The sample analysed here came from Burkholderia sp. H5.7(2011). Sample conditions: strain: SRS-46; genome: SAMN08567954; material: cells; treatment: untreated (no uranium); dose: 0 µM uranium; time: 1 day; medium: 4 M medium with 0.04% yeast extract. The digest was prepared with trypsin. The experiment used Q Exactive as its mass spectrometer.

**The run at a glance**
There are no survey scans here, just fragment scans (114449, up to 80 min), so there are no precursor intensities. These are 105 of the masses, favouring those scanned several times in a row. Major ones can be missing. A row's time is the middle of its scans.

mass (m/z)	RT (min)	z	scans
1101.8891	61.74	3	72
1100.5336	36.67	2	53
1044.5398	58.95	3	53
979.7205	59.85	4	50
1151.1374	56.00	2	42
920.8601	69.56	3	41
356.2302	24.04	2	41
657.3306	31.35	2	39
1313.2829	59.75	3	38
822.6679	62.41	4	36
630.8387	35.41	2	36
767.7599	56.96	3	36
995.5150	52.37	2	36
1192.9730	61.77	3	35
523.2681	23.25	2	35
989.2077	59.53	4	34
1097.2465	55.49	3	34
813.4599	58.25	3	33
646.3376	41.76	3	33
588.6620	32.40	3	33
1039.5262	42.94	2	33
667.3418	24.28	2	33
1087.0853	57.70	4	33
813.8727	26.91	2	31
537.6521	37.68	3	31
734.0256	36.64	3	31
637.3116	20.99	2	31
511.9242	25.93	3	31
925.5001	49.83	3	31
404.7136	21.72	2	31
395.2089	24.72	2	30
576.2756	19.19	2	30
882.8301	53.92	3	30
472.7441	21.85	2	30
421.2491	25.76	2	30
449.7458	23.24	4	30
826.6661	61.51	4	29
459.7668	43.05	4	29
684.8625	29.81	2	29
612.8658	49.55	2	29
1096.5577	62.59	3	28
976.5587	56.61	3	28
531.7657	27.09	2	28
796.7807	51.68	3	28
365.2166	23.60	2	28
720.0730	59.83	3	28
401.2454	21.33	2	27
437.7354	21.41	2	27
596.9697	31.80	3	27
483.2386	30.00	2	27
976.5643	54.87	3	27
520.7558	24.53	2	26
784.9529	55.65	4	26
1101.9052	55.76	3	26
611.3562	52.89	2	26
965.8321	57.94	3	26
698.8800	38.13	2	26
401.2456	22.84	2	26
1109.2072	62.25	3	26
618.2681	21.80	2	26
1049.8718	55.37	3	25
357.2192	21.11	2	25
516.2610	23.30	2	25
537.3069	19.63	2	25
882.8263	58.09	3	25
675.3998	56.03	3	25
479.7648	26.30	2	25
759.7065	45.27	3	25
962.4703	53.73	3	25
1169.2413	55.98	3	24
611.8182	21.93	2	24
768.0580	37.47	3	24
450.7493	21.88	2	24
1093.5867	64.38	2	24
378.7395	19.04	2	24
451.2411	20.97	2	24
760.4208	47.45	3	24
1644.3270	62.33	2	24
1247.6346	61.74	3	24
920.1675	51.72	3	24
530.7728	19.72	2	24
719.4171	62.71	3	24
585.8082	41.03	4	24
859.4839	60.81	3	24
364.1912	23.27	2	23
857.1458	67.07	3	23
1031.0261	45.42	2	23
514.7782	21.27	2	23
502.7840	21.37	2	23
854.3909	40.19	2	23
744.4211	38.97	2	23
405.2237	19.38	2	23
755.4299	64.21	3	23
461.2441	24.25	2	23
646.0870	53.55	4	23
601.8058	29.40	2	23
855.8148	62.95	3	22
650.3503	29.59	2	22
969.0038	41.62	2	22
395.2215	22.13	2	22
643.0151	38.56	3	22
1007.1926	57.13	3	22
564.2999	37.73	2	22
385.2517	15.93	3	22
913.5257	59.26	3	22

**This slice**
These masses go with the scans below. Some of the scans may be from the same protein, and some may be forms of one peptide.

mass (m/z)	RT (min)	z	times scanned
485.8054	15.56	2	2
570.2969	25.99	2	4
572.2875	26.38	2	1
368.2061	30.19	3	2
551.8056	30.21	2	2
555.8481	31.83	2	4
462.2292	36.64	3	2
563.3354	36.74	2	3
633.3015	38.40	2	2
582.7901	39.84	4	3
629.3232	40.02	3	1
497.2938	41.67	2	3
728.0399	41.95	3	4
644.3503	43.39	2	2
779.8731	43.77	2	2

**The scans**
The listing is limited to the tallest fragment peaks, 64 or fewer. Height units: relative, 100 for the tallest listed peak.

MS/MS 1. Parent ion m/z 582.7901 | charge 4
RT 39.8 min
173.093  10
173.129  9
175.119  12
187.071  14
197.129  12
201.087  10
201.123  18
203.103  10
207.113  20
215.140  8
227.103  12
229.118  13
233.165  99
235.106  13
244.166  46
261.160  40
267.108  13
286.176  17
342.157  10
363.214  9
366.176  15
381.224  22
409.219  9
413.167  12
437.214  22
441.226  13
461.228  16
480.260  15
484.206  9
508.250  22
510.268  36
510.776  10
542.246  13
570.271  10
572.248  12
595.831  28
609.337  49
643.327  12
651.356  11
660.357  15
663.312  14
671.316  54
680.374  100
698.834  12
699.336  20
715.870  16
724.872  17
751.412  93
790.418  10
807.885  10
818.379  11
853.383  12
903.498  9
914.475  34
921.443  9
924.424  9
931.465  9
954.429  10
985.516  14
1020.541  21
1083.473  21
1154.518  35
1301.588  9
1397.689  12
What each peak is:
- 680.374: y6
- 233.165: a2
- 751.412: y7
- 609.337: y5
- 244.166: y2
- 261.160: b2
- 510.268: y4
- 914.475: y8
- 437.214: AVEH internal
- 381.224: y3
- 699.336: y13^2
- 207.113: AY-28 internal
- 201.123: VE-28 internal
- 366.176: VEH internal
- 187.071: EG internal
- 985.516: y9
- 663.312: b12-18^2
- 235.106: AY internal
- 267.108: EH internal
- 441.226: GFHV internal
- 229.118: VE internal
- 197.129: VP internal
- 698.834: b13-18^2
- 413.167: PEGE internal
- 227.103: PE internal
- 342.157: GFH internal
- 173.093: EA-28 internal
- 201.087: EA internal
- 363.214: y3-18
- 484.206: PEGEA internal
- 931.465: b8
Proposed peptide: LFTEGFHVPEGEAYAAVEHPK (firm)
From: NADH-quinone oxidoreductase subunit D (nuoD, A0A102L5Y5, Burkholderia ubonensis)

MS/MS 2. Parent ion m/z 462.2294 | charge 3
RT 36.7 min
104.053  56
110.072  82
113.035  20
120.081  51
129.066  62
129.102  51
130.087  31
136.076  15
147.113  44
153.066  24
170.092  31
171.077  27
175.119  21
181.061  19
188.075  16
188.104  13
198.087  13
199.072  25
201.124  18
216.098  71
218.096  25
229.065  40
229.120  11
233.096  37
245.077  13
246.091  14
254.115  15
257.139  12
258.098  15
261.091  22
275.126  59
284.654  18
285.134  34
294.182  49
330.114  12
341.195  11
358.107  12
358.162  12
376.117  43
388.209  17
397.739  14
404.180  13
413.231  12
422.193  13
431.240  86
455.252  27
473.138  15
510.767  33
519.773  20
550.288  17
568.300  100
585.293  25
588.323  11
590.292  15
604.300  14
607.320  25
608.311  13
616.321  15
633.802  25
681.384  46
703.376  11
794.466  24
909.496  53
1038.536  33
What each peak is:
- 568.300: y4
- 431.240: y3
- 110.072: immonium H
- 216.098: b2
- 275.126: HH internal
- 104.053: immonium M
- 909.496: y7
- 120.081: immonium F
- 129.102: y1-18
- 294.182: y2
- 681.384: y5
- 147.113: y1
- 376.117: MED internal
- 233.096: ME-28 internal
- 285.134: HF internal
- 1038.536: y8
- 510.767: y8-18^2
- 130.087: y1-17
- 455.252: y7^2
- 585.293: y9^2
- 199.072: b2-17
- 633.802: y10-17^2
- 218.096: NM-28 internal
- 794.466: y6
- 261.091: ME internal
- 519.773: y8^2
- 284.654: y4^2
- 201.124: DL-28 internal
- 388.209: IHH internal
- 550.288: y4-18
- 397.739: y6^2
- 246.091: NM internal
- 245.077: ED internal
- 198.087: b2-18
- 422.193: HHF internal
- 188.104: a2
- 358.107: MED-18 internal
- 257.139: HF-28 internal
- 413.231: y3-18
- 330.114: b3-17
- 358.162: EDL internal
- 341.195: y5^2
- 229.120: DL internal
Proposed peptide: TNMEDLIHHFK (firm)
From: NADH-quinone oxidoreductase subunit D (nuoD, A0A102L5Y5, Burkholderia ubonensis)

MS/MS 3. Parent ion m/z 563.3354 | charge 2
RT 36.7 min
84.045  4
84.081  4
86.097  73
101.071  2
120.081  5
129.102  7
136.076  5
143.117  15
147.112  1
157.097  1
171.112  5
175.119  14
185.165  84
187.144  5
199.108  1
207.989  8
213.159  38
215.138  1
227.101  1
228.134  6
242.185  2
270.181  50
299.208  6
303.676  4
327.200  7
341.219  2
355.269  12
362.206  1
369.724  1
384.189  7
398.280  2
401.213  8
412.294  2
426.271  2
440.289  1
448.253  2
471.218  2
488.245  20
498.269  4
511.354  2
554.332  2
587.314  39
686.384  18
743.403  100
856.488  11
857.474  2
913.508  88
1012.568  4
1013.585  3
What each peak is:
- 743.403: y7
- 913.508: y9
- 185.165: a2
- 86.097: immonium L/I
- 270.181: b3
- 587.314: y5
- 213.159: b2
- 488.245: y4
- 686.384: y6
- 143.117: GI-28 internal
- 175.119: y1
- 856.488: y8
- 401.213: y3
- 327.200: VGIG internal
- 384.189: y3-17
- 129.102: VG-28 internal
- 228.134: GIG internal
- 171.112: GI internal
- 1012.568: y10
- 84.045: immonium E-18
- 471.218: y4-17
- 554.332: precursor-18^2
- 448.253: y9-18^2
- 242.185: a3
- 412.294: a5
- 157.097: VG internal
- 199.108: PE-28 internal
- 440.289: b5
- 227.101: PE internal
Proposed peptide: LVGIGVVSPER (firm)
From: NADH-quinone oxidoreductase subunit D (nuoD, A0A102L5Y5, Burkholderia ubonensis)

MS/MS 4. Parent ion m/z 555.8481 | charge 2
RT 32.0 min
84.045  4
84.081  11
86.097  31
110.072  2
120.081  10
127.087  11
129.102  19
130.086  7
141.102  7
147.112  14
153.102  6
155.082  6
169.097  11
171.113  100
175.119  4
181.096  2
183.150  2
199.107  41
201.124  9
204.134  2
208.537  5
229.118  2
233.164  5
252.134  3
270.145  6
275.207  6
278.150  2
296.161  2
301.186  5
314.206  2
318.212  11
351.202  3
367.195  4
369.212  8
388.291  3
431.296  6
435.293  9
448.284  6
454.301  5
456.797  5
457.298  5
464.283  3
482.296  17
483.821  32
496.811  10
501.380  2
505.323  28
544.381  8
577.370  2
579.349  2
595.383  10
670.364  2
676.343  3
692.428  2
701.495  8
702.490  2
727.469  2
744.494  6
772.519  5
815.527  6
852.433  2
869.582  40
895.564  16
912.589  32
What each peak is: no ion series assigned
Proposed peptide: none found

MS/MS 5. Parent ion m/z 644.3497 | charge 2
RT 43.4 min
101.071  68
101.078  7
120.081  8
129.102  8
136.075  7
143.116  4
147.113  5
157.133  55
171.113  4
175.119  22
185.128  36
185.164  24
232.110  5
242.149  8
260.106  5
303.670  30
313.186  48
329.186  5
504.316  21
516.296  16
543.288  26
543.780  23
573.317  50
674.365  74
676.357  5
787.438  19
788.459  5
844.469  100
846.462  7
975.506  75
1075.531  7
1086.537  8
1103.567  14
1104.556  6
What each peak is:
- 844.469: y8
- 975.506: y9
- 674.365: y6
- 101.071: immonium Q
- 157.133: a2
- 573.317: y5
- 313.186: b3
- 185.128: b2
- 543.288: y10-18^2
- 543.780: y10-17^2
- 175.119: y1
- 787.438: y7
- 516.296: y4
- 1103.567: y10
- 1086.537: y10-17
- 242.149: LQ internal
- 232.110: QM-28 internal
- 260.106: QM internal
- 143.116: GL-28 internal
- 171.113: GL internal
Proposed peptide: ALQMGLTGPMLR (firm)
From: NADH-quinone oxidoreductase subunit D (nuoD, A0A102L5Y5, Burkholderia ubonensis)

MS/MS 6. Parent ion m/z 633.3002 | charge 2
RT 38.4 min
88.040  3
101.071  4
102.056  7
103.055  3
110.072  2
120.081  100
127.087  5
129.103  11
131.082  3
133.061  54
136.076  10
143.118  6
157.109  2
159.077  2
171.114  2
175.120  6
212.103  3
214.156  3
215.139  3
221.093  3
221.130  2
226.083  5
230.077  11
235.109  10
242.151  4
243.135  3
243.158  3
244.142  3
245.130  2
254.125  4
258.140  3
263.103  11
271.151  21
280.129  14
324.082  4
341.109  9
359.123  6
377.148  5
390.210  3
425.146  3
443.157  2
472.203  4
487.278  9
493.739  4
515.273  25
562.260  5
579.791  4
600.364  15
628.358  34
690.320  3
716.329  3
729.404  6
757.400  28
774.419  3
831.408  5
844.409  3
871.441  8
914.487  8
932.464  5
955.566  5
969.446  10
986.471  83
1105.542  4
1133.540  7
What each peak is:
- 120.081: immonium F
- 986.471: b8
- 133.061: y1
- 628.358: b5
- 757.400: b6
- 515.273: b4
- 271.151: b2
- 600.364: a5
- 280.129: y2
- 230.077: ND internal
- 263.103: y2-17
- 969.446: b8-17
- 487.278: a4
- 341.109: END-18 internal
- 871.441: b7
- 1133.540: b9
- 102.056: immonium E
- 729.404: a6
- 359.123: END internal
- 377.148: y3-18
- 1105.542: a9
- 254.125: b2-17
- 493.739: b8^2
- 472.203: LEND internal
- 212.103: NP internal
- 716.329: PFLEND internal
- 215.139: LE-28 internal
- 243.135: LE internal
- 243.158: a2
- 88.040: immonium D
- 245.130: PF internal
Proposed peptide: RNPFLENDFN (firm)
From: 2-dehydro-3-deoxyphosphooctonate aldolase (kdsA, A0A0J5WNF6, Burkholderia cepacia)

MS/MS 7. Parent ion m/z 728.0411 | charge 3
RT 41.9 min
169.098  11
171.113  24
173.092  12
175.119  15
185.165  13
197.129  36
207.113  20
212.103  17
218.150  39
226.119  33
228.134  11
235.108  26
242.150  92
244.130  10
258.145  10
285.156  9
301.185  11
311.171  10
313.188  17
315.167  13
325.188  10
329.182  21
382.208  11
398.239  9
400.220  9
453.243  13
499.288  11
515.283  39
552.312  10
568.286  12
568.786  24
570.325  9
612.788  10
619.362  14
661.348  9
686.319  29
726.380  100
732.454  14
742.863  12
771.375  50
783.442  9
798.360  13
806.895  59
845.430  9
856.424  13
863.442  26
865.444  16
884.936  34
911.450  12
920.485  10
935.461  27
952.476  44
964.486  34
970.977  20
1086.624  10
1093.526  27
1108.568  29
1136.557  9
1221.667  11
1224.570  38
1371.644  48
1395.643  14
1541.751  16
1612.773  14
What each peak is:
- 726.380: y7
- 242.150: b3
- 806.895: y15^2
- 771.375: y14^2
- 1371.644: y12
- 218.150: y2
- 515.283: y5
- 1224.570: y11
- 884.936: y17^2
- 964.486: y9
- 686.319: y12^2
- 1093.526: y10
- 935.461: y18^2
- 863.442: y8
- 171.113: AV internal
- 329.182: y3-18
- 970.977: y19^2
- 212.103: PN internal
- 313.188: b4
- 1541.751: y14
- 1612.773: y15
- 856.424: y16^2
- 453.243: b6-18
- 315.167: y6^2
- 742.863: y13^2
- 173.092: AT internal
- 228.134: GVA internal
- 169.098: PA internal
- 612.788: y11^2
- 258.145: y5^2
- 552.312: b7-18
- 845.430: y8-18
- 400.220: y4-18
- 570.325: b7
- 285.156: GVAG internal
Proposed peptide: AAVATGVAGLFMETHPNPAEAK (firm)
From: 2-dehydro-3-deoxyphosphooctonate aldolase (kdsA, A0A0J5WNF6, Burkholderia cepacia)

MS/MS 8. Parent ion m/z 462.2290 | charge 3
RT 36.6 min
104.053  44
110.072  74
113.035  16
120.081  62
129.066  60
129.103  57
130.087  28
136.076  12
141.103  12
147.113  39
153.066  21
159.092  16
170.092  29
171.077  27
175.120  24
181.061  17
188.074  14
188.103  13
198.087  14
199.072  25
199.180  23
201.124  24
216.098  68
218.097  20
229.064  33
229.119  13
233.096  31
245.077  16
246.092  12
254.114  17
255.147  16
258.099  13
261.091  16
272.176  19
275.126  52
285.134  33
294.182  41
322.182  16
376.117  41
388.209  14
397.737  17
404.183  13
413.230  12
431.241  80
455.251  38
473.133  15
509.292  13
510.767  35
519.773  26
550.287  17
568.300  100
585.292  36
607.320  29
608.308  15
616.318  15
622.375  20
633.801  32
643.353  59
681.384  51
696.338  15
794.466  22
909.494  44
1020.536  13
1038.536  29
The same precursor as scan 2 and at about the same time. The peaks in common include that scan's y5, y6, y6^2, y7, y7^2, y8, y8^2 and y9^2.
What each peak is:
- 568.300: y4
- 431.241: y3
- 110.072: immonium H
- 216.098: b2
- 120.081: immonium F
- 129.103: y1-18
- 275.126: HH internal
- 681.384: y5
- 909.494: y7
- 104.053: immonium M
- 376.117: MED internal
- 294.182: y2
- 147.113: y1
- 455.251: y7^2
- 585.292: y9^2
- 510.767: y8-18^2
- 285.134: HF internal
- 633.801: y10-17^2
- 233.096: ME-28 internal
- 1038.536: y8
- 130.087: y1-17
- 519.773: y8^2
- 199.072: b2-17
- 201.124: DL-28 internal
- 794.466: y6
- 218.097: NM-28 internal
- 397.737: y6^2
- 550.287: y4-18
- 245.077: ED internal
- 261.091: ME internal
- 198.087: b2-18
- 388.209: IHH internal
- 229.119: DL internal
- 188.103: a2
- 1020.536: y8-18
- 246.092: NM internal
- 413.230: y3-18
Proposed peptide: TNMEDLIHHFK (firm)
From: NADH-quinone oxidoreductase subunit D (nuoD, A0A102L5Y5, Burkholderia ubonensis)

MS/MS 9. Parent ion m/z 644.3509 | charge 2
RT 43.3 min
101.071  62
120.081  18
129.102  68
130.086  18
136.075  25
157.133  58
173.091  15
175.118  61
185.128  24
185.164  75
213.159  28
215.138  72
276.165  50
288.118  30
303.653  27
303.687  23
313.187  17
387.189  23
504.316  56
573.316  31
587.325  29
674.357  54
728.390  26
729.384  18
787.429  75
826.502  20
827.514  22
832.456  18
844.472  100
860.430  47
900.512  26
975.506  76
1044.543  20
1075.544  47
The same precursor as scan 5 and at about the same time. The peaks in common include scan 5's b2, b3, y1, y5, y6, y8 and y9.
What each peak is:
- 844.472: y8
- 975.506: y9
- 101.071: immonium Q
- 175.118: y1
- 157.133: a2
- 674.357: y6
- 573.316: y5
- 185.128: b2
- 313.187: b3
Proposed peptide: ALQMGLTGPMLR (firm)
From: NADH-quinone oxidoreductase subunit D (nuoD, A0A102L5Y5, Burkholderia ubonensis)

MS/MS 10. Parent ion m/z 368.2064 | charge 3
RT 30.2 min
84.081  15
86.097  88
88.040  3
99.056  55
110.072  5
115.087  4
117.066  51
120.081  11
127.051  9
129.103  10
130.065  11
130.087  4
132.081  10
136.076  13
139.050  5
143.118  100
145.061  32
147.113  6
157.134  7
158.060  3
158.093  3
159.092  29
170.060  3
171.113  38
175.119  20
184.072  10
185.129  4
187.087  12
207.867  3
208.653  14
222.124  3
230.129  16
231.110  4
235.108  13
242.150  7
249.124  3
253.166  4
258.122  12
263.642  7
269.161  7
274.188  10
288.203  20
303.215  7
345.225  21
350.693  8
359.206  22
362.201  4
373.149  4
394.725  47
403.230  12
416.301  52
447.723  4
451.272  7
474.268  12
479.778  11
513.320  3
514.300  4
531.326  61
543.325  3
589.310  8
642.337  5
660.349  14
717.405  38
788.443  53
What each peak is:
- 143.118: GI-28 internal
- 86.097: immonium L/I
- 531.326: y4
- 788.443: y6
- 416.301: y3
- 117.066: a2
- 394.725: y6^2
- 717.405: y5
- 171.113: GI internal
- 145.061: b2
- 159.092: immonium W
- 359.206: y5^2
- 230.129: AW-28 internal
- 84.081: immonium K-17
- 208.653: y3^2
- 258.122: AW internal
- 479.778: y8^2
- 184.072: b3-18
- 129.103: y1-18
- 127.051: b2-18
- 350.693: y5-17^2
- 242.150: GIA internal
- 303.215: y2
- 451.272: y7^2
- 157.134: IA-28 internal
- 147.113: y1
- 185.129: IA internal
- 373.149: AWD internal
- 514.300: y4-17
- 130.087: y1-17
- 362.201: precursor-18^3
- 513.320: y4-18
- 88.040: immonium D
Proposed peptide: GSGIAWDLRK (firm)
From: NADH-quinone oxidoreductase subunit D (nuoD, A0A102L5Y5, Burkholderia ubonensis)

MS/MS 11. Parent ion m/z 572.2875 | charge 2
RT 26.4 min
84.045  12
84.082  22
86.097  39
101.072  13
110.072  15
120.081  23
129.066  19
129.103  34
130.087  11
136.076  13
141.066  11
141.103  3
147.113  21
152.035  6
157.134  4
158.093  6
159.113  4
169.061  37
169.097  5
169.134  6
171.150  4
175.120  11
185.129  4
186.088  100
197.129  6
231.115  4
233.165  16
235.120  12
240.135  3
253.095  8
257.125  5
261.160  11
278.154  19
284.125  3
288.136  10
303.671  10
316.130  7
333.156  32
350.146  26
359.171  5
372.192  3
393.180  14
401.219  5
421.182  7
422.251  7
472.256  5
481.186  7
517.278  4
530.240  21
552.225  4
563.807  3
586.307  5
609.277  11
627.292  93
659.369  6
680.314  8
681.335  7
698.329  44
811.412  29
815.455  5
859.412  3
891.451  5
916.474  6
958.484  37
What each peak is:
- 186.088: b2
- 627.292: y5
- 698.329: y6
- 86.097: immonium L/I
- 169.061: b2-17
- 958.484: y8
- 129.103: y1-18
- 333.156: b3
- 811.412: y7
- 350.146: PHD internal
- 120.081: immonium F
- 84.082: immonium K-17
- 530.240: y4
- 147.113: y1
- 278.154: y2
- 233.165: FL-28 internal
- 110.072: immonium H
- 393.180: y3
- 101.072: immonium Q
- 235.120: PH internal
- 84.045: immonium Q-17
- 261.160: FL internal
- 130.087: y1-17
- 609.277: y5-18
- 680.314: y6-18
- 253.095: HD internal
- 481.186: PHDM internal
- 421.182: APHD internal
- 316.130: b3-17
- 158.093: a2
- 169.097: AP internal
- 157.134: LA-28 internal
- 517.278: b5
- 185.129: LA internal
- 141.103: AP-28 internal
Proposed peptide: GQFLAPHDMK (firm)
From: 2-dehydro-3-deoxyphosphooctonate aldolase (kdsA, A0A0J5WNF6, Burkholderia cepacia)

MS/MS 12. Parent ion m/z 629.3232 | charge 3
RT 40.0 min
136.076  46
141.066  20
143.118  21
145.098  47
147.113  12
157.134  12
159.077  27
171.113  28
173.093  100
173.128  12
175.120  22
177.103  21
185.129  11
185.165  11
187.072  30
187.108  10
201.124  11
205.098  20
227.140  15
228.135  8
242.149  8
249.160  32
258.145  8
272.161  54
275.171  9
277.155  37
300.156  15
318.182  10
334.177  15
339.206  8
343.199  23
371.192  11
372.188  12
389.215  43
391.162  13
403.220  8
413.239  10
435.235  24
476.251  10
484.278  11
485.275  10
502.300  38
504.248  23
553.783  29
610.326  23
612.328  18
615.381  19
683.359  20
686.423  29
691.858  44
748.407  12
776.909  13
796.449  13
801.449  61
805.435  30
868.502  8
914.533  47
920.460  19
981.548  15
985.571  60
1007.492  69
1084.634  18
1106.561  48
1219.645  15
What each peak is:
- 1007.492: y9
- 1106.561: y10
- 136.076: immonium Y
- 691.858: y12^2
- 805.435: y7
- 187.072: b2
- 553.783: y10^2
- 159.077: a2
- 435.235: y3
- 504.248: b5
- 610.326: y11^2
- 175.120: y1
- 920.460: y8
- 334.177: GIY internal
- 1219.645: y11
- 776.909: y14^2
- 391.162: b4
- 748.407: y6
- 318.182: FGI internal
- 476.251: a5
- 403.220: y7^2
Proposed peptide: GEFGIYLVSDGANKPYR (firm)
From: NADH-quinone oxidoreductase subunit D (nuoD, A0A102L5Y5, Burkholderia ubonensis)
Looks chimeric with: TAVALDAIINQK [z=2] - y1 147.113, b2 173.093, b3 272.161, y2 275.171, b4 343.199, y3 389.215, y4 502.300, y5 615.381, y6 686.423, y7 801.449, y8 914.533, y9 985.571, y10 1084.634

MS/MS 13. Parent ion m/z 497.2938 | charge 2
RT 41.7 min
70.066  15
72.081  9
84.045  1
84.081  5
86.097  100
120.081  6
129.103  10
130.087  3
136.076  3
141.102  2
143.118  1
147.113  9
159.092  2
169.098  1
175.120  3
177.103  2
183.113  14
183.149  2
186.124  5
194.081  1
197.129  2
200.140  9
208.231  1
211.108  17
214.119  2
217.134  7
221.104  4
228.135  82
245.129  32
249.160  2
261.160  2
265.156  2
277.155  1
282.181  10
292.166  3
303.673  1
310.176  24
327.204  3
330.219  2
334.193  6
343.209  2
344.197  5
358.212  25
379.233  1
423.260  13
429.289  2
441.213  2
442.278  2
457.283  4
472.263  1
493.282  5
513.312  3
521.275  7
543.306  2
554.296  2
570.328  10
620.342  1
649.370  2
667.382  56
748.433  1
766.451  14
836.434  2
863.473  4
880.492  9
What each peak is:
- 86.097: immonium L/I
- 228.135: b2
- 667.382: y5
- 245.129: PF internal
- 358.212: PFI internal
- 310.176: y2
- 211.108: b2-17
- 70.066: immonium P
- 766.451: y6
- 423.260: y3
- 129.103: y1-18
- 570.328: y4
- 200.140: a2
- 72.081: immonium V
- 880.492: y7
- 147.113: y1
- 521.275: PFIY internal
- 217.134: PF-28 internal
- 120.081: immonium F
- 334.193: y5^2
- 186.124: NV-28 internal
- 344.197: VPF internal
- 84.081: immonium K-17
- 457.283: VPFI internal
- 863.473: y7-17
- 292.166: y2-18
- 130.087: y1-17
- 327.204: b3
- 136.076: immonium Y
- 197.129: VP internal
- 554.296: b5-17
- 261.160: FI internal
- 214.119: NV internal
- 277.155: y4-17^2
Proposed peptide: LNVPFIYK (firm)
From: 2-dehydro-3-deoxyphosphooctonate aldolase (kdsA, A0A0J5WNF6, Burkholderia cepacia)

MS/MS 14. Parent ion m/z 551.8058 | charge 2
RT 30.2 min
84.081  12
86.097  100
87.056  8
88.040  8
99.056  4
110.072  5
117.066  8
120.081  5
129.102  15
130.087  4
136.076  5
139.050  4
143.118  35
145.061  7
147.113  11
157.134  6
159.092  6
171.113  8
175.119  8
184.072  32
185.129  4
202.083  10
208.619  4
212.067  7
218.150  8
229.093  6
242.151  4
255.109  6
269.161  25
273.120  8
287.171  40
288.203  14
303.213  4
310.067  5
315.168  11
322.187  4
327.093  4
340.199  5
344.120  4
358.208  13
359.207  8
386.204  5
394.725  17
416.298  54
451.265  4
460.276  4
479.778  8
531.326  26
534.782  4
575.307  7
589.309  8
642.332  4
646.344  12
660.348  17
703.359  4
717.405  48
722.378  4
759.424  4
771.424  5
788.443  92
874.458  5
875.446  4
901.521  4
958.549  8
Same neutral mass as scan 10, at another charge and at about the same time. The peaks in common include that scan's y3, y4, y5, y5^2, y6, y6^2, y7^2 and y8^2.
What each peak is:
- 86.097: immonium L/I
- 788.443: y6
- 416.298: y3
- 717.405: y5
- 287.171: a4
- 143.118: GI-28 internal
- 184.072: b3-18
- 531.326: y4
- 394.725: y6^2
- 129.102: y1-18
- 358.208: a5
- 84.081: immonium K-17
- 147.113: y1
- 315.168: b4
- 202.083: b3
- 958.549: y8
- 171.113: GI internal
- 359.207: y5^2
- 479.778: y8^2
- 117.066: a2
- 88.040: immonium D
- 145.061: b2
- 159.092: immonium W
- 157.134: IA-28 internal
- 386.204: b5
- 185.129: IA internal
- 130.087: y1-17
- 451.265: y7^2
- 242.151: GIA internal
- 303.213: y2
- 901.521: y7
Proposed peptide: GSGIAWDLRK (firm)
From: NADH-quinone oxidoreductase subunit D (nuoD, A0A102L5Y5, Burkholderia ubonensis)
Looks chimeric with: NNDLADLEAK [z=2] - y2 218.150, b2 229.093, b3 344.120, y4 460.276, y5 575.307, y6 646.344, y7 759.424, y8 874.458

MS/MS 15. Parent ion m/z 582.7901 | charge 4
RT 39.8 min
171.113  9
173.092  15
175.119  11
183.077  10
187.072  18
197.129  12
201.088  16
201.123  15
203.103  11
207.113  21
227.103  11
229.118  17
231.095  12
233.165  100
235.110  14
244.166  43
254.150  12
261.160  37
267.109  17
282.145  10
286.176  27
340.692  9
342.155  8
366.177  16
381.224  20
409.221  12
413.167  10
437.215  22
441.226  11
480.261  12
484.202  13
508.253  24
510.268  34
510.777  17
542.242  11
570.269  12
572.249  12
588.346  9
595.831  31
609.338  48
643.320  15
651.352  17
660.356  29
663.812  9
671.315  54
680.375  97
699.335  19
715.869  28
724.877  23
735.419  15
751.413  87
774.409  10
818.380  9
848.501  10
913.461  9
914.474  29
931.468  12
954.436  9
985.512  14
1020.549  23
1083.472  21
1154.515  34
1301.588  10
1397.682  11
Same precursor as scan 1 and at about the same time. Shared peaks include scan 1's y3, y4, y5, y6, y7, y8, y9 and y13^2.
What each peak is:
- 233.165: a2
- 680.375: y6
- 751.413: y7
- 609.338: y5
- 244.166: y2
- 261.160: b2
- 510.268: y4
- 914.474: y8
- 437.215: AVEH internal
- 207.113: AY-28 internal
- 381.224: y3
- 699.335: y13^2
- 187.072: EG internal
- 229.118: VE internal
- 267.109: EH internal
- 366.177: VEH internal
- 201.088: EA internal
- 201.123: VE-28 internal
- 173.092: EA-28 internal
- 985.512: y9
- 235.110: AY internal
- 484.202: PEGEA internal
- 931.468: b8
- 197.129: VP internal
- 227.103: PE internal
- 1397.682: y13
- 441.226: GFHV internal
- 413.167: PEGE internal
- 183.077: EA-18 internal
- 913.461: b8-18
- 340.692: y6^2
- 171.113: AV internal
- 342.155: GFH internal
Proposed peptide: LFTEGFHVPEGEAYAAVEHPK (firm)
From: NADH-quinone oxidoreductase subunit D (nuoD, A0A102L5Y5, Burkholderia ubonensis)

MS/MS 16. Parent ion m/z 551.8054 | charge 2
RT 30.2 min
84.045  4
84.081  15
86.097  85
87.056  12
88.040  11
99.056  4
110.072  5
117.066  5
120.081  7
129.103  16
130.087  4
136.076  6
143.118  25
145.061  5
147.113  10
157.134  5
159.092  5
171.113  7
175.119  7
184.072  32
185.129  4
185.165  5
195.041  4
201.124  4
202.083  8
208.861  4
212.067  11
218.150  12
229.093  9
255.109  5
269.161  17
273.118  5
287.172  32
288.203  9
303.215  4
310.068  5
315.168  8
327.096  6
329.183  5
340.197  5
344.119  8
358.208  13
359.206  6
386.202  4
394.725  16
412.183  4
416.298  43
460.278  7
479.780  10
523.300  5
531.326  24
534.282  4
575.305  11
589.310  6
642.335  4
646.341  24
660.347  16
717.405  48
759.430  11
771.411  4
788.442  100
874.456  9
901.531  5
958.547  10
The same precursor as scan 14 and at about the same time. The peaks in common include scan 14's y4, y5, y5^2, y6, y6^2, y7, y8 and y8^2.
What each peak is:
- 788.442: y6
- 86.097: immonium L/I
- 717.405: y5
- 416.298: y3
- 184.072: b3-18
- 287.172: a4
- 143.118: GI-28 internal
- 531.326: y4
- 129.103: y1-18
- 394.725: y6^2
- 84.081: immonium K-17
- 358.208: a5
- 88.040: immonium D
- 147.113: y1
- 479.780: y8^2
- 958.547: y8
- 315.168: b4
- 202.083: b3
- 171.113: GI internal
- 359.206: y5^2
- 145.061: b2
- 117.066: a2
- 159.092: immonium W
- 901.531: y7
- 329.183: SGIA internal
- 157.134: IA-28 internal
- 303.215: y2
- 185.129: IA internal
- 130.087: y1-17
- 771.411: y6-17
- 386.202: b5
Proposed peptide: GSGIAWDLRK (firm)
From: NADH-quinone oxidoreductase subunit D (nuoD, A0A102L5Y5, Burkholderia ubonensis)
Looks chimeric with: NNDLADLEAK [z=2] - y2 218.150, b2 229.093, b3 344.119, y4 460.278, y5 575.305, y6 646.341, y7 759.430, y8 874.456

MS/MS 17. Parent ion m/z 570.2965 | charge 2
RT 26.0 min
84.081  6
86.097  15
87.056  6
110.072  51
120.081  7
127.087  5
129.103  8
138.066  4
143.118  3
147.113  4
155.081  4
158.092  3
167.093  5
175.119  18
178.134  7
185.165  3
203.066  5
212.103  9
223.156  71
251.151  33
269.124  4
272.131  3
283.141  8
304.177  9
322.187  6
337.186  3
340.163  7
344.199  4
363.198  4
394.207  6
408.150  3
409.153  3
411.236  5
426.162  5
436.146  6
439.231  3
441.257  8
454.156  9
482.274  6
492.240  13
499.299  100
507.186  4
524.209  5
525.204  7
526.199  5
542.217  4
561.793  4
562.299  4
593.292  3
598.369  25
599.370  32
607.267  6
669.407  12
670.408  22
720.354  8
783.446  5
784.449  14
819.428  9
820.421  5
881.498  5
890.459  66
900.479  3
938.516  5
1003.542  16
What each peak is:
- 499.299: y4
- 598.369: y5
- 175.119: y1
- 86.097: immonium L/I
- 669.407: y6
- 454.156: b5-17
- 283.141: PNA internal
- 340.163: GPNA internal
- 87.056: immonium N
- 482.274: y4-17
- 783.446: y7
- 524.209: b6-18
- 203.066: b2
- 542.217: b6
- 269.124: GPN internal
- 158.092: y1-17
- 272.131: y2-17
Proposed peptide: SDGPNAVPLNR (firm)
From: 2-dehydro-3-deoxyphosphooctonate aldolase (kdsA, A0A0J5WNF6, Burkholderia cepacia)

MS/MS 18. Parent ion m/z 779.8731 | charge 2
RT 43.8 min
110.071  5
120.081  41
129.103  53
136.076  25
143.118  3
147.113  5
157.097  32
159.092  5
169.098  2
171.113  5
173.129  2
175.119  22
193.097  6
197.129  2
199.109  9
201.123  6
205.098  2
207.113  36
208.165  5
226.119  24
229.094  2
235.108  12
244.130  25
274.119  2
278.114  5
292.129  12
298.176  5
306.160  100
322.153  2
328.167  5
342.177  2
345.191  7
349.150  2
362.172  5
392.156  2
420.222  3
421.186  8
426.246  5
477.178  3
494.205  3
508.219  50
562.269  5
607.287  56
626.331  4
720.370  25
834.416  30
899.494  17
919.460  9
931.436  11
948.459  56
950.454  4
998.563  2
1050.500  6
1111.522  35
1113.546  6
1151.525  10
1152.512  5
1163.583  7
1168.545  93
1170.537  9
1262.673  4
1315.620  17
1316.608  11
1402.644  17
What each peak is:
- 306.160: y2
- 1168.545: y10
- 948.459: y8
- 607.287: y5
- 129.103: a2
- 508.219: y4
- 120.081: immonium F
- 207.113: SF-28 internal
- 1111.522: y9
- 157.097: b2
- 834.416: y7
- 720.370: y6
- 136.076: immonium Y
- 244.130: b3
- 226.119: b3-18
- 175.119: y1
- 1315.620: y11
- 1402.644: y12
- 235.108: SF internal
- 292.129: SFG internal
- 931.436: y8-17
- 1151.525: y10-17
- 421.186: y3
- 278.114: YN internal
- 392.156: YNN internal
- 229.094: NN internal
- 274.119: SFG-18 internal
- 342.177: NNL internal
- 205.098: FG internal
Proposed peptide: GVSFGYNNLVSDMR (firm)
From: 2-dehydro-3-deoxyphosphooctonate aldolase (kdsA, A0A0J5WNF6, Burkholderia cepacia)
Looks chimeric with: TPVVLMGYANPIER [z=2] - b2 199.109, b3 298.176, y8 919.460, y9 1050.500, y10 1163.583

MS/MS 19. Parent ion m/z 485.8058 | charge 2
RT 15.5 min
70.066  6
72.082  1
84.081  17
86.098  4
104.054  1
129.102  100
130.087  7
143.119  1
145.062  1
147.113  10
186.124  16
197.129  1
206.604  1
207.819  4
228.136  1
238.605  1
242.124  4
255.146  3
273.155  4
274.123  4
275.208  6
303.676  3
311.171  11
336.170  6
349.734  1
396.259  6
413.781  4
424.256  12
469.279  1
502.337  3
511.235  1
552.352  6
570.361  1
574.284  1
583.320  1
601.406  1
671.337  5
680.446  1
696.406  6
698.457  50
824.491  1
What each peak is:
- 129.102: y1-18
- 698.457: y6
- 84.081: immonium K-17
- 424.256: PVNI internal
- 311.171: PVN internal
- 147.113: y1
- 130.087: y1-17
- 70.066: immonium P
- 696.406: b7
- 552.352: PVNIK internal
- 275.208: y2
- 273.155: b3
- 86.098: immonium L/I
- 413.781: y7^2
- 502.337: y4
- 255.146: b3-18
- 469.279: b5
- 601.406: y5
- 349.734: y6^2
- 583.320: b6
- 824.491: b8
- 145.062: b2
- 72.082: immonium V
Proposed peptide: SGKPVNIKK (firm)
From: 2-dehydro-3-deoxyphosphooctonate aldolase (kdsA, A0A0J5WNF6, Burkholderia cepacia)

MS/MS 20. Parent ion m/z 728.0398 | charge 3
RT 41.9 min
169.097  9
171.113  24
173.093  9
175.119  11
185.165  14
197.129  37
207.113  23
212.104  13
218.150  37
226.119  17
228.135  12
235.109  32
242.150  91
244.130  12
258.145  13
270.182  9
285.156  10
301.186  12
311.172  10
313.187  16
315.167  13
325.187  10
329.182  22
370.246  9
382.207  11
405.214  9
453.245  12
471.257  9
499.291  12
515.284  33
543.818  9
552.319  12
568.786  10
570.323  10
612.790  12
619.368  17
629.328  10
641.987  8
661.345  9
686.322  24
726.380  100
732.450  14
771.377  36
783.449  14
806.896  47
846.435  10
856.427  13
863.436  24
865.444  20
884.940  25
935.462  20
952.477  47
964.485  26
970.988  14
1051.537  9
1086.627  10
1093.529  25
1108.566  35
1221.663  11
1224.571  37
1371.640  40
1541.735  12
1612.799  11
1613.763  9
Same precursor as scan 7 and at about the same time. Shared peaks include scan 7's y12^2, y14, y14^2, y15^2, y16^2, y17^2, y18^2 and y19^2.
What each peak is:
- 726.380: y7
- 242.150: b3
- 806.896: y15^2
- 1371.640: y12
- 218.150: y2
- 1224.571: y11
- 771.377: y14^2
- 515.284: y5
- 964.485: y9
- 1093.529: y10
- 884.940: y17^2
- 686.322: y12^2
- 171.113: AV internal
- 863.436: y8
- 329.182: y3-18
- 935.462: y18^2
- 313.187: b4
- 970.988: y19^2
- 315.167: y6^2
- 258.145: y5^2
- 856.427: y16^2
- 212.104: PN internal
- 453.245: b6-18
- 1541.735: y14
- 228.135: GVA internal
- 612.790: y11^2
- 552.319: b7-18
- 570.323: b7
- 629.328: y6
- 285.156: GVAG internal
- 169.097: PA internal
- 173.093: AT internal
- 471.257: b6
Proposed peptide: AAVATGVAGLFMETHPNPAEAK (firm)
From: 2-dehydro-3-deoxyphosphooctonate aldolase (kdsA, A0A0J5WNF6, Burkholderia cepacia)

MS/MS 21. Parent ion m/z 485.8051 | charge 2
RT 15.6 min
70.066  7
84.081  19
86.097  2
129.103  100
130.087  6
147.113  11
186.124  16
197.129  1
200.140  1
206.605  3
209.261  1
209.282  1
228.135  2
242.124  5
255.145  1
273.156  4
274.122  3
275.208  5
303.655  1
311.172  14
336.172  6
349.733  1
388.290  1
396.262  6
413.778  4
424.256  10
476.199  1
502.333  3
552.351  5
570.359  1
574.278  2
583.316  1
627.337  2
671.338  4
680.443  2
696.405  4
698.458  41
The same precursor as scan 19 and at about the same time. Shared peaks include that scan's b6, b7, y1, y2, y4, y6, y6^2 and y7^2.
What each peak is:
- 129.103: y1-18
- 698.458: y6
- 84.081: immonium K-17
- 311.172: PVN internal
- 147.113: y1
- 424.256: PVNI internal
- 70.066: immonium P
- 130.087: y1-17
- 552.351: PVNIK internal
- 275.208: y2
- 696.405: b7
- 273.156: b3
- 413.778: y7^2
- 502.333: y4
- 86.097: immonium L/I
- 583.316: b6
- 388.290: y3
- 255.145: b3-18
- 349.733: y6^2
Proposed peptide: SGKPVNIKK (firm)
From: 2-dehydro-3-deoxyphosphooctonate aldolase (kdsA, A0A0J5WNF6, Burkholderia cepacia)

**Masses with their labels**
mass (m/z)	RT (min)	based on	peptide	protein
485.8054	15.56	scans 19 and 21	SGKPVNIKK	kdsA
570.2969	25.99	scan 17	SDGPNAVPLNR	kdsA
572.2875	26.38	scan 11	GQFLAPHDMK	kdsA
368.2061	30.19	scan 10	GSGIAWDLRK	nuoD
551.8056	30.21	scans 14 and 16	GSGIAWDLRK	nuoD
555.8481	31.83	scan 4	unknown	-
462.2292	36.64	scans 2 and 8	TNMEDLIHHFK	nuoD
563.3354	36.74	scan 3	LVGIGVVSPER	nuoD
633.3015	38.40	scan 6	RNPFLENDFN	kdsA
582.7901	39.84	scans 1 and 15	LFTEGFHVPEGEAYAAVEHPK	nuoD
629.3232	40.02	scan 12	GEFGIYLVSDGANKPYR	nuoD
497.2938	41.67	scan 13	LNVPFIYK	kdsA
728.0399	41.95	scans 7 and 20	AAVATGVAGLFMETHPNPAEAK	kdsA
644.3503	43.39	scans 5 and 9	ALQMGLTGPMLR	nuoD
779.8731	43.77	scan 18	GVSFGYNNLVSDMR	kdsA

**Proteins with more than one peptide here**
- Scans 1, 2, 3, 5, 8, 9, 10, 12, 14, 15 and 16: 6 peptides of NADH-quinone oxidoreductase subunit D (nuoD, A0A102L5Y5, Burkholderia ubonensis). These scans cover residues 224-256 and 327-375 of its 417 residues.
- Scans 6, 7, 11, 13, 17, 18, 19, 20 and 21: 7 peptides of 2-dehydro-3-deoxyphosphooctonate aldolase (kdsA, A0A0J5WNF6, Burkholderia cepacia). These scans cover residues 43-50, 126-144, 170-183, 226-258 and 275-284 of its 284 residues.